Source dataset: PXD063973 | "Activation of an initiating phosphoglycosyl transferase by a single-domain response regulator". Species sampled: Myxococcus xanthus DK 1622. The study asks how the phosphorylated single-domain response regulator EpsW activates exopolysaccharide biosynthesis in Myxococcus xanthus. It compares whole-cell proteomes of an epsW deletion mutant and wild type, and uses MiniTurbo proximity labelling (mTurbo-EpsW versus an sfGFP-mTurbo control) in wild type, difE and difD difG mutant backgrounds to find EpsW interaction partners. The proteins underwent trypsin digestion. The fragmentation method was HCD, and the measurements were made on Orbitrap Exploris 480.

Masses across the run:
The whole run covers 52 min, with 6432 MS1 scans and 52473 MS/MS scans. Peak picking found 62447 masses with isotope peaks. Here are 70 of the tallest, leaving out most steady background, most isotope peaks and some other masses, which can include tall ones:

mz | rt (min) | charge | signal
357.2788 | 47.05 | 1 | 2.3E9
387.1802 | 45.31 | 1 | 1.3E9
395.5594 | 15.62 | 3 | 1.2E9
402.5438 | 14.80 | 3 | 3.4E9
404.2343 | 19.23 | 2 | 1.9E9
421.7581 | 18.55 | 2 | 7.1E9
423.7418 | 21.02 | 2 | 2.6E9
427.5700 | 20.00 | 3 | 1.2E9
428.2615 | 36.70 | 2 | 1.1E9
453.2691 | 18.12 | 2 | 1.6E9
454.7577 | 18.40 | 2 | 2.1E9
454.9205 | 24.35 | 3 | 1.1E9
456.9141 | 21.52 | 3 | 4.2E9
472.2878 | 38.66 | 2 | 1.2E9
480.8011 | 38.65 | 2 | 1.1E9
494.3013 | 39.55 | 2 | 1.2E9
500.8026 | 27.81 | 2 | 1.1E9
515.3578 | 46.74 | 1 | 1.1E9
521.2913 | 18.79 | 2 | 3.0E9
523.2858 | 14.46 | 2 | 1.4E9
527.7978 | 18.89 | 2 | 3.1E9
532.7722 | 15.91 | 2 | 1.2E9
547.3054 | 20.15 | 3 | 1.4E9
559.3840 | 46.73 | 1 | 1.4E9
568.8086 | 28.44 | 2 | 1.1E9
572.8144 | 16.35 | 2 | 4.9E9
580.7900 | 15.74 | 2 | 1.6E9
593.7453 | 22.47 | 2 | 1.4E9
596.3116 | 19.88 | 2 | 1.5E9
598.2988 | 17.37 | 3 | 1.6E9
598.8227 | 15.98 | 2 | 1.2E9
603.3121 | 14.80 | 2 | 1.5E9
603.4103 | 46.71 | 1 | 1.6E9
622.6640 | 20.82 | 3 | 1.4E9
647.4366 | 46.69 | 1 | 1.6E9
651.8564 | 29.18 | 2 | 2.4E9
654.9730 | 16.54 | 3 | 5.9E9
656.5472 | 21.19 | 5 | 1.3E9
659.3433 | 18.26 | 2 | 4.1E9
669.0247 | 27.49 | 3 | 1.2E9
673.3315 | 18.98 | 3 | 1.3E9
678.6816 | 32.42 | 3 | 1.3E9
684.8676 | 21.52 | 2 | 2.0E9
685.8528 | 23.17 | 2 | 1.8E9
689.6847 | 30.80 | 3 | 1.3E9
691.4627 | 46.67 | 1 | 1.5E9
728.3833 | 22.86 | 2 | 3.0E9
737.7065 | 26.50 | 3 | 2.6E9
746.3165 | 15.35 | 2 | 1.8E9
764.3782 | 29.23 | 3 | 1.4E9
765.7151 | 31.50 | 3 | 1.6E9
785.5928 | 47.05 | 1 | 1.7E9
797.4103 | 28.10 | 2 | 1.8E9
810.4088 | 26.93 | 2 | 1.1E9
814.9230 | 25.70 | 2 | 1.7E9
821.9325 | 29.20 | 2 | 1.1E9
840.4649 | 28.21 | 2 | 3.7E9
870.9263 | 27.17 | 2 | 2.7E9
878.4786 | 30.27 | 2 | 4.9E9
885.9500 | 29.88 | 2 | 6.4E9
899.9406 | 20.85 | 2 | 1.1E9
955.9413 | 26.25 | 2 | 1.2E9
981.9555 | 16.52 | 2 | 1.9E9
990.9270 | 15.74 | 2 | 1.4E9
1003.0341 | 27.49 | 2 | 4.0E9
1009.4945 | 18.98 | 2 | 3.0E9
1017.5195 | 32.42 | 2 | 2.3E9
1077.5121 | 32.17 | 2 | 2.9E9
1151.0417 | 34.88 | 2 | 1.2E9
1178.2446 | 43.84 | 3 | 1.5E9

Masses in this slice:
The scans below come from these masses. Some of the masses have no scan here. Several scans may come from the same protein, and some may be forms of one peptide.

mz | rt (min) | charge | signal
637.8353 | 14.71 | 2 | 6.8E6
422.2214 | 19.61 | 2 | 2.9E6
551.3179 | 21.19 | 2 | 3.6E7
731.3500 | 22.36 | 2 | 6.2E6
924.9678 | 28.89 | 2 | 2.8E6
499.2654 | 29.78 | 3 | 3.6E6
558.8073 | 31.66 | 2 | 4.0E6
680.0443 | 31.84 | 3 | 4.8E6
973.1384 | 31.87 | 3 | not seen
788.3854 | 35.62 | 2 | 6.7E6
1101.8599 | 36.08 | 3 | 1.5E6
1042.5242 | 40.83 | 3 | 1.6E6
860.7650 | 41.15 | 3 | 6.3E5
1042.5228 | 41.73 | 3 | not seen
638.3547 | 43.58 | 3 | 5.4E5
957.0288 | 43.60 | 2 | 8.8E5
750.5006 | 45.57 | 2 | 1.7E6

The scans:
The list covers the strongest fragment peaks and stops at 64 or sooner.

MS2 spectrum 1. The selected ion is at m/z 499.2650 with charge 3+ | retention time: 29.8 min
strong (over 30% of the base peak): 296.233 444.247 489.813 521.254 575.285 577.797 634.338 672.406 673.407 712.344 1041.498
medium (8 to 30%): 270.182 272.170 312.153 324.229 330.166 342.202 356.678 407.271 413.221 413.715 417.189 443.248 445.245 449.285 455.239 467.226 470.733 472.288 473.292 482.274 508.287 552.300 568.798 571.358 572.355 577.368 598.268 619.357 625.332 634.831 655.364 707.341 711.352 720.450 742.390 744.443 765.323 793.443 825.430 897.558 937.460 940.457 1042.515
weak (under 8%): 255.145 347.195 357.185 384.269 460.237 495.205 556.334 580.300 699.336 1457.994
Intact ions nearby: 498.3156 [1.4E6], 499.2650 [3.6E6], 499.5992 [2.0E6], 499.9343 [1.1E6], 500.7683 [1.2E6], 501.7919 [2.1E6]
Assignments:
330.17,y3-17
342.20,b3
347.20,y3
356.68,y6^2
413.22,y7^2
443.25,internal-ILTD
444.25,y4
467.23,internal-TDIH
470.73,y8^2
495.21,internal-HMPE
521.25,y9^2
556.33,b5
568.80,y10-18^2
575.29,y5
577.80,y10^2
625.33,y11-18^2
634.34,y11^2
712.34,y6
825.43,y7
940.46,y8
1041.50,y9
Peptide: DLILTDIHMPEAK
P(correct): 0.99
Alternatives: none
Source protein: Response regulator (MXAN_5688, Q1D0J7)

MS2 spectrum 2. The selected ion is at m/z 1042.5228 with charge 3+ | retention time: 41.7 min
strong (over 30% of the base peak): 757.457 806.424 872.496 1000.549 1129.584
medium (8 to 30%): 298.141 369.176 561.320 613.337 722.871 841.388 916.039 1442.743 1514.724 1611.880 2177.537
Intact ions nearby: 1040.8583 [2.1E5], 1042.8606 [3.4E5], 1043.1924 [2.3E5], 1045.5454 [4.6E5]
Assignments:
298.14,internal-PAE
369.18,internal-APAE
613.34,y12-17^2
757.46,y7
872.50,y8
1000.55,y10
1129.58,y11
1442.74,y14
1514.72,b15
Peptide: VMEVINGWLTADGGAPAEALEGADLDLAVAR selected as M+1
P(correct): 0.35
Alternatives: VMEVIN(+0.98)GWLTADGGAPAEALEGADLDLAVAR (0.25); other (0.40)
Source protein: Heat shock protein 70 family protein (MXAN_5322, Q1D1K1), if the peptide is right

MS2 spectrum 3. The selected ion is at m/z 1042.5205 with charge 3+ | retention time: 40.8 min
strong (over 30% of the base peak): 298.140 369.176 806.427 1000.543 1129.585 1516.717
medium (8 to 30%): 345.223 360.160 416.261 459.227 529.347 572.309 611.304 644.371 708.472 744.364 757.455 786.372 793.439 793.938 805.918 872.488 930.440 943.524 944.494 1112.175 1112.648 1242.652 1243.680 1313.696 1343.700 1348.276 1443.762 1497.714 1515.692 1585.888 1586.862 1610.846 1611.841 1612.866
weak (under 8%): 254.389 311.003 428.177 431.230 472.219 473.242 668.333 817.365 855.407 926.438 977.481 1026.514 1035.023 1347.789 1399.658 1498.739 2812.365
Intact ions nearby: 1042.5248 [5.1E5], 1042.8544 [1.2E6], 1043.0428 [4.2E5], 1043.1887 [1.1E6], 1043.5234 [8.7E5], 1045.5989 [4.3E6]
Assignments:
298.14,internal-PAE
345.22,y3
360.16,b3
369.18,internal-APAE
416.26,y4
431.23,a4
459.23,b4
472.22,internal-IN(+0.98)GW
473.24,internal-MEVI
529.35,y5
572.31,b5
611.30,internal-PAEALE
644.37,y6
744.36,b7
757.46,y7
805.92,y16^2
806.43,y16^2 isotope
872.49,y8
930.44,b8
943.52,y9
1000.54,y10
1026.51,b9-17
1129.59,y11
1242.65,y12
1313.70,y13
1497.71,b15-18
1515.69,b15
1610.85,y16
1611.84,y16 isotope
Peptide: VMEVIN(+0.98)GWLTADGGAPAEALEGADLDLAVAR
P(correct): 0.95
Alternatives: none
Source protein: Heat shock protein 70 family protein (MXAN_5322, Q1D1K1)

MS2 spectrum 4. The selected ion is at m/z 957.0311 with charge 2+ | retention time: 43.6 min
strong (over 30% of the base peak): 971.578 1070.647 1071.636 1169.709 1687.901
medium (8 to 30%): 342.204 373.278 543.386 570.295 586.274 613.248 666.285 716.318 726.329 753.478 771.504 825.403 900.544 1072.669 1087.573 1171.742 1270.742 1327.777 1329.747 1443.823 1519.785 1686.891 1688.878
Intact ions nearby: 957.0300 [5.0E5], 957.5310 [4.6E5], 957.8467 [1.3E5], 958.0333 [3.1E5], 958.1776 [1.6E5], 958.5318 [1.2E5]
Assignments:
342.20,b3
373.28,y3
543.39,y5
586.27,b5
726.33,b7-18
753.48,y7-18
771.50,y7
825.40,b8-18
900.54,y8
971.58,y9
1070.65,y10
1169.71,y11
1270.74,y12
1327.78,y13
1686.89,y16
1687.90,y16 isotope
Peptide: ILDEDGTVVAEVEGLLLK
P(correct): 0.99
Alternatives: none
Source protein: Polyketide synthase (MXAN_4297, Q1D4F1)

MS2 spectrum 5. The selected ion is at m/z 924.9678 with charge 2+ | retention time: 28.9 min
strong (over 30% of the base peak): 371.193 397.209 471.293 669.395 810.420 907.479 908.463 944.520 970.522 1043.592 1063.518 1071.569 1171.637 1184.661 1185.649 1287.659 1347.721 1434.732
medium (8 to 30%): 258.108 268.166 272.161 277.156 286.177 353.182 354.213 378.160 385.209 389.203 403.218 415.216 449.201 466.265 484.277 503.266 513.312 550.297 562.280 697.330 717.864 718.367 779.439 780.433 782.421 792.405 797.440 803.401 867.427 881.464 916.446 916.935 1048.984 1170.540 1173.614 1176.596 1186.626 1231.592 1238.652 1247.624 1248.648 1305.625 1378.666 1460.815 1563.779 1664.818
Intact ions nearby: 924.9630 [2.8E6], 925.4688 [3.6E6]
Assignments:
272.16,b3
803.40,y8
916.45,precursor-17^2
1063.52,y10
1176.60,y11
1247.62,y12
1378.67,y13
Peptide: TGLAQMALPYAQDAGVSR
P(correct): 0.90
Alternatives: none
Source protein: Heat shock protein 70 family protein (MXAN_5322, Q1D1K1)
Looks chimeric with: VSTTIYITPEQNELLK/2 at m/z 925.00, with b4 389.20, y8 970.52, y9 1071.57, y11 1347.72

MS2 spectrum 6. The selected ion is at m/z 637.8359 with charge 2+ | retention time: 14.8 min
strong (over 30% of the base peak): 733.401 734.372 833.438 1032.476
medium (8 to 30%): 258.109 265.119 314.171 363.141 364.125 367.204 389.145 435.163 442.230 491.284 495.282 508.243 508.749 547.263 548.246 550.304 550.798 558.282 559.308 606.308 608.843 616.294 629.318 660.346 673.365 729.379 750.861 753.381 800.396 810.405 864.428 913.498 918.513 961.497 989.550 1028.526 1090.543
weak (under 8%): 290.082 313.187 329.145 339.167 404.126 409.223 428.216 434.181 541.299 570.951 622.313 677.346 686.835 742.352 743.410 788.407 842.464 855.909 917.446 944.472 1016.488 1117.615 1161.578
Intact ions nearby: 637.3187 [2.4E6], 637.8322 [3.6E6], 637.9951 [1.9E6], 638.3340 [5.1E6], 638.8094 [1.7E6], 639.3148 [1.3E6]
Assignments:
314.17,b3
329.15,internal-AEQ
428.22,internal-AEQV
442.23,b4
491.28,y5
541.30,b5
606.31,y6
629.32,precursor-17^2
677.35,y7
734.37,y8
833.44,y9
944.47,y10-17
961.50,y10
1090.54,y11
1161.58,y12
Peptide: LAEQVGADGSLSK
P(correct): 0.99
Alternatives: none
Source protein: Response regulator (MXAN_5688, Q1D0J7)

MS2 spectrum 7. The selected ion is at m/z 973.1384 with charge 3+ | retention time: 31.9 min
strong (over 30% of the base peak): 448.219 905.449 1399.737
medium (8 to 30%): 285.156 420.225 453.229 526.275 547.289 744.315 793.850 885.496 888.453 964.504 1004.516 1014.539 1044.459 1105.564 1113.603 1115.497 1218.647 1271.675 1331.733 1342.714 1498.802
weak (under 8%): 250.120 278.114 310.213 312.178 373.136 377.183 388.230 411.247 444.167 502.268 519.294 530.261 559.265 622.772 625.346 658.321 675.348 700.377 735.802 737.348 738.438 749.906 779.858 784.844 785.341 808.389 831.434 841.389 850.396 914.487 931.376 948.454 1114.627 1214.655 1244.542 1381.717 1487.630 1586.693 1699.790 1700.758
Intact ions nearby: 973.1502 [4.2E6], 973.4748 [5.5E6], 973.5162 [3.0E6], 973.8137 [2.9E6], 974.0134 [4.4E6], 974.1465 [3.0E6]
Assignments:
373.14,internal-EQD
388.23,y4
453.23,y9^2
622.77,b11^2
735.80,b13-17^2
744.32,b13^2
784.84,b14-18^2
785.34,b14-17^2
793.85,b14^2
808.39,y8
841.39,b15-18^2
850.40,b15^2
905.45,y9
931.38,b8
948.45,b17-18^2
1004.52,y10
1044.46,b9
1105.56,y11
1115.50,b10
1218.65,y12
1244.54,b11
1331.73,y13
1487.63,b13
1586.69,b14
1699.79,b15
Peptide: EREESDNALAEQDVIITVPASFDAAAR
P(correct): 0.90
Alternatives: none
Source protein: Heat shock protein 70 family protein (MXAN_5322, Q1D1K1)

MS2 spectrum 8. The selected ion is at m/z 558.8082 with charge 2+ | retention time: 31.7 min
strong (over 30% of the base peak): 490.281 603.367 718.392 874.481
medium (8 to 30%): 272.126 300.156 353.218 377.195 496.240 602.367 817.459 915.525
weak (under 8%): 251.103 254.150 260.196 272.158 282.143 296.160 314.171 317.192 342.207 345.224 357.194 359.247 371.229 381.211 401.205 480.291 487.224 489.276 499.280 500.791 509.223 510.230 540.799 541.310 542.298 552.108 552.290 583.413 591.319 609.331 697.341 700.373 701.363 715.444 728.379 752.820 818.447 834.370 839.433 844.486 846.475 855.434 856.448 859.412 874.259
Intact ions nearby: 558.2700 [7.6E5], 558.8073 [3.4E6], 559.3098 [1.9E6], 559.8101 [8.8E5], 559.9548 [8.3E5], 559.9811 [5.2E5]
Assignments:
272.13,internal-GVD
272.16,a3
282.14,b3-18
300.16,b3
377.20,y3
381.21,b4-18
490.28,y4
496.24,b5-18
603.37,y5
701.36,y6-17
718.39,y6
817.46,y7
874.48,y8
Peptide: ELGVDLLMAR
P(correct): 0.99
Alternatives: none
Source protein: Polyketide synthase (MXAN_4297, Q1D4F1)

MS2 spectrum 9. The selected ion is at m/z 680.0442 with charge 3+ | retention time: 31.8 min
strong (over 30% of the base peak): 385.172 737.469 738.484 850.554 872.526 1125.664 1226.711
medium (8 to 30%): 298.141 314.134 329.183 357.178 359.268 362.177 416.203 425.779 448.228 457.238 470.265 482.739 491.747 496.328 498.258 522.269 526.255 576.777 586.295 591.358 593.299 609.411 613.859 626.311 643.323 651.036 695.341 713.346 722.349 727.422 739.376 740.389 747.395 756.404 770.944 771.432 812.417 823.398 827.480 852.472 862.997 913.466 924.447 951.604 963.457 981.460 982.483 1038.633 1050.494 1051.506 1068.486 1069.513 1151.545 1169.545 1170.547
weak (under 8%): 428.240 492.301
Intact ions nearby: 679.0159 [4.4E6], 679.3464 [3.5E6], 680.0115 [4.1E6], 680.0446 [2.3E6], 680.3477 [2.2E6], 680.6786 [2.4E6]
Assignments:
298.14,internal-PEA
314.13,b3
329.18,internal-ALSG
357.18,a4
359.27,y3
385.17,b4
425.78,y8^2
470.27,a5
496.33,y4
498.26,b5
609.41,y5
613.86,y12^2
651.04,y20^3
695.34,b8-18
713.35,b8
727.42,y15^2
737.47,y7
770.94,y16^2
812.42,b9
827.48,y17^2
850.55,y8
863.00,y18^2
913.47,b10
951.60,y9
982.48,b11-18
1038.63,y10
1069.51,b12-18
1125.66,y11
1226.71,y12
Peptide: SPEALSGAVTSSTLGALHLVK
P(correct): 0.99
Alternatives: none
Source protein: Polyketide synthase (MXAN_4297, Q1D4F1)

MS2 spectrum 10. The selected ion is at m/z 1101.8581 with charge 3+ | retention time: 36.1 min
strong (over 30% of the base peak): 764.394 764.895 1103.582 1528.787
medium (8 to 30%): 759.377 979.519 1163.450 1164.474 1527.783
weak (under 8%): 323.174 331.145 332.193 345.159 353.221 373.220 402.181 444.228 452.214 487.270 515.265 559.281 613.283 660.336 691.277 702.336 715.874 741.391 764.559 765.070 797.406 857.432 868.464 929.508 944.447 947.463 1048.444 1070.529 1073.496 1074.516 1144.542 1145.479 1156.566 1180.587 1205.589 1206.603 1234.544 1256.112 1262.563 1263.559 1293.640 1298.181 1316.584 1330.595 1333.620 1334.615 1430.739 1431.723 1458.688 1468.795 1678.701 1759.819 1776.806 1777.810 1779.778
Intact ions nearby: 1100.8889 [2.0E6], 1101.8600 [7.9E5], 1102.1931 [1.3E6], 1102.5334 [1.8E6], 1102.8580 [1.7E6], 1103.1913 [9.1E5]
Assignments:
323.17,internal-PPQ
331.15,internal-C(+57.02)VA
345.16,b3
373.22,y3
444.23,b4
452.21,internal-PPQE
487.27,a5
515.27,b5
559.28,y5
660.34,y6
691.28,internal-PFGMEE
715.87,y13^2
741.39,y7-18
759.38,b7
764.39,y14^2
764.90,y14^2 isotope
929.51,y9
947.46,b9
1262.56,b12
1263.56,b12 isotope
1430.74,y13
1527.78,y14
1528.79,y14 isotope
1776.81,b17
1777.81,b17 isotope
Peptide: ALC(+57.02)VAPFGMEEGTQADVPPQEFGLVTGEPTR
P(correct): 0.90
Alternatives: none
Source protein: Heat shock protein 70 family protein (MXAN_5322, Q1D1K1)

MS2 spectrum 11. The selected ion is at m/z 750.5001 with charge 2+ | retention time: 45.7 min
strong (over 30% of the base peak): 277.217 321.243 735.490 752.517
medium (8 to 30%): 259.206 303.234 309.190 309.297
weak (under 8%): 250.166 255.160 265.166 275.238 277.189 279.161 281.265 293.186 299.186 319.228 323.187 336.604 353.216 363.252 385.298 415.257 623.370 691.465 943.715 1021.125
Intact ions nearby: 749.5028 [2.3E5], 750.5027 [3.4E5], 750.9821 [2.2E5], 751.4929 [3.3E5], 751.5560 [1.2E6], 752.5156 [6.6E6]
Assignments: nothing assigned
Peptide: none found

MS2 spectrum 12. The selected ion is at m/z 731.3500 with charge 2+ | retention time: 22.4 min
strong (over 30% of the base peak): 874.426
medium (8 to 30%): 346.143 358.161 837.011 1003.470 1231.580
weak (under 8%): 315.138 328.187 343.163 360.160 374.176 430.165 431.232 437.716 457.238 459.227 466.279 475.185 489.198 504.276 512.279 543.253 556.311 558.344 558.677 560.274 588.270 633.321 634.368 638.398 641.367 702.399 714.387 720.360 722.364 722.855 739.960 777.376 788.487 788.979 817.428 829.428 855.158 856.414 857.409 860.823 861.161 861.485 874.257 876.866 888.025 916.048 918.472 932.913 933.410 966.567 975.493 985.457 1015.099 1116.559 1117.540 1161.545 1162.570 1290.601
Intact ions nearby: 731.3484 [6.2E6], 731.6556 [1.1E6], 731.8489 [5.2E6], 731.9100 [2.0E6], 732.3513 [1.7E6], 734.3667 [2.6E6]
Assignments:
328.19,internal-VDL
346.14,b3
358.16,internal-DLE
431.23,a4
437.72,y8^2
459.23,b4
504.28,y4
560.27,a5
588.27,b5
633.32,y5
777.38,y7
856.41,y8-18
874.43,y8
985.46,y9-18
1003.47,y9
1116.56,y10
1231.58,y11
Peptide: MVDLEPGSESLER
P(correct): 0.99
Alternatives: none
Source protein: Polyketide synthase (MXAN_4297, Q1D4F1)

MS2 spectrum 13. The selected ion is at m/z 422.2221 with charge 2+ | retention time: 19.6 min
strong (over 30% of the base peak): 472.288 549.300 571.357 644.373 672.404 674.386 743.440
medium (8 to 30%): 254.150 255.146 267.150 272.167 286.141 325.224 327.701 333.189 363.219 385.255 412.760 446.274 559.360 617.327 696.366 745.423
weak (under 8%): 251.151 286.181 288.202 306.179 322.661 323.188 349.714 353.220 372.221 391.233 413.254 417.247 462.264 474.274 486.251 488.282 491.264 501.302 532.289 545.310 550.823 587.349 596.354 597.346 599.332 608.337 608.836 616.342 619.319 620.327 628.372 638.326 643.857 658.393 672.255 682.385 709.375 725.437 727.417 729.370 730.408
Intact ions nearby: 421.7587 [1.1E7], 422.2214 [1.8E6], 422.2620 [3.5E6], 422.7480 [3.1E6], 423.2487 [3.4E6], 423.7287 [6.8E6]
Assignments:
267.15,a2
288.20,y2
462.26,y4
549.30,y5
696.37,y6
Peptide: FFSSSLR
P(correct): 0.90
Alternatives: none
Source protein: Heat shock protein 70 family protein (MXAN_5322, Q1D1K1)

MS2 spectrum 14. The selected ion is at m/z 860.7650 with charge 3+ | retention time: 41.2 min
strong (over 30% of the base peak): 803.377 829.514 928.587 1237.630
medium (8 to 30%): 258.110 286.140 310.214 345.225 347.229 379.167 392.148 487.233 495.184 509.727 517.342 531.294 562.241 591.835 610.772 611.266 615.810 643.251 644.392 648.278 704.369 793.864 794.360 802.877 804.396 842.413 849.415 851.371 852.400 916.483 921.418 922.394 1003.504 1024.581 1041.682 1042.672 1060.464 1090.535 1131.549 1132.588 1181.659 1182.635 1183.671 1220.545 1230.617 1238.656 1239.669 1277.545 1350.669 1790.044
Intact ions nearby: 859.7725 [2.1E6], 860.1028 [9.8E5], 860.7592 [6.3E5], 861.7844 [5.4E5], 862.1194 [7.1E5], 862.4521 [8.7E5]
Assignments:
310.21,internal-PIV
347.23,y3
379.17,a3
803.38,y7
916.48,y8
921.42,b8
1003.50,y9
1090.54,y10
1131.55,b10
1220.55,y11-17
1230.62,b11
1350.67,y12
Peptide: NEYGTQDIPIVLFSSLPDDELSK
P(correct): 0.90
Alternatives: none
Source protein: Response regulator (MXAN_5688, Q1D0J7)

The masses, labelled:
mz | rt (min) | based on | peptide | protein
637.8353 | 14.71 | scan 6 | LAEQVGADGSLSK | Response regulator (Q1D0J7)
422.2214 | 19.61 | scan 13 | FFSSSLR | Heat shock protein 70 family protein (Q1D1K1)
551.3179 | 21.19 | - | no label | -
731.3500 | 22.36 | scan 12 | MVDLEPGSESLER | Polyketide synthase (Q1D4F1)
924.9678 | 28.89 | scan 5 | TGLAQMALPYAQDAGVSR | Heat shock protein 70 family protein (Q1D1K1)
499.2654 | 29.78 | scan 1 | DLILTDIHMPEAK | Response regulator (Q1D0J7)
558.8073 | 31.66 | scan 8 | ELGVDLLMAR | Polyketide synthase (Q1D4F1)
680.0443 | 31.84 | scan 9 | SPEALSGAVTSSTLGALHLVK | Polyketide synthase (Q1D4F1)
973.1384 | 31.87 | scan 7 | EREESDNALAEQDVIITVPASFDAAAR | Heat shock protein 70 family protein (Q1D1K1)
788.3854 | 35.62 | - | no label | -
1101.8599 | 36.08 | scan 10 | ALC(+57.02)VAPFGMEEGTQADVPPQEFGLVTGEPTR | Heat shock protein 70 family protein (Q1D1K1)
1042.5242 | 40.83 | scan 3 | VMEVIN(+0.98)GWLTADGGAPAEALEGADLDLAVAR | Heat shock protein 70 family protein (Q1D1K1)
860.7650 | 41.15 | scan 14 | NEYGTQDIPIVLFSSLPDDELSK | Response regulator (Q1D0J7)
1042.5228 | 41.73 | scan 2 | VMEVINGWLTADGGAPAEALEGADLDLAVAR selected as M+1 (only a guess) | Heat shock protein 70 family protein (Q1D1K1), if the peptide is right
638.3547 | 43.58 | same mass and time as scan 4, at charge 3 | ILDEDGTVVAEVEGLLLK | Polyketide synthase (Q1D4F1)
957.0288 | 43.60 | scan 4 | ILDEDGTVVAEVEGLLLK | Polyketide synthase (Q1D4F1)
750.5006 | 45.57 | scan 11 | no label | -

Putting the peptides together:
- Scans 1, 6 and 14: 3 peptides of Response regulator (MXAN_5688, Q1D0J7). These scans cover residues 50-62 and 72-107 of its 127 residues.
- Scans 3, 5, 7, 10 and 13: 5 peptides of Heat shock protein 70 family protein (MXAN_5322, Q1D1K1). These scans cover residues 151-177, 361-378, 428-458, 502-532 and 535-541 of its 620 residues. Scan 2 may belong here too.
- Scans 4, 8, 9 and 12: 4 peptides of Polyketide synthase (MXAN_4297, Q1D4F1). These scans cover residues 1191-1208, 1325-1345, 1400-1412 and 1779-1788 of its 1829 residues.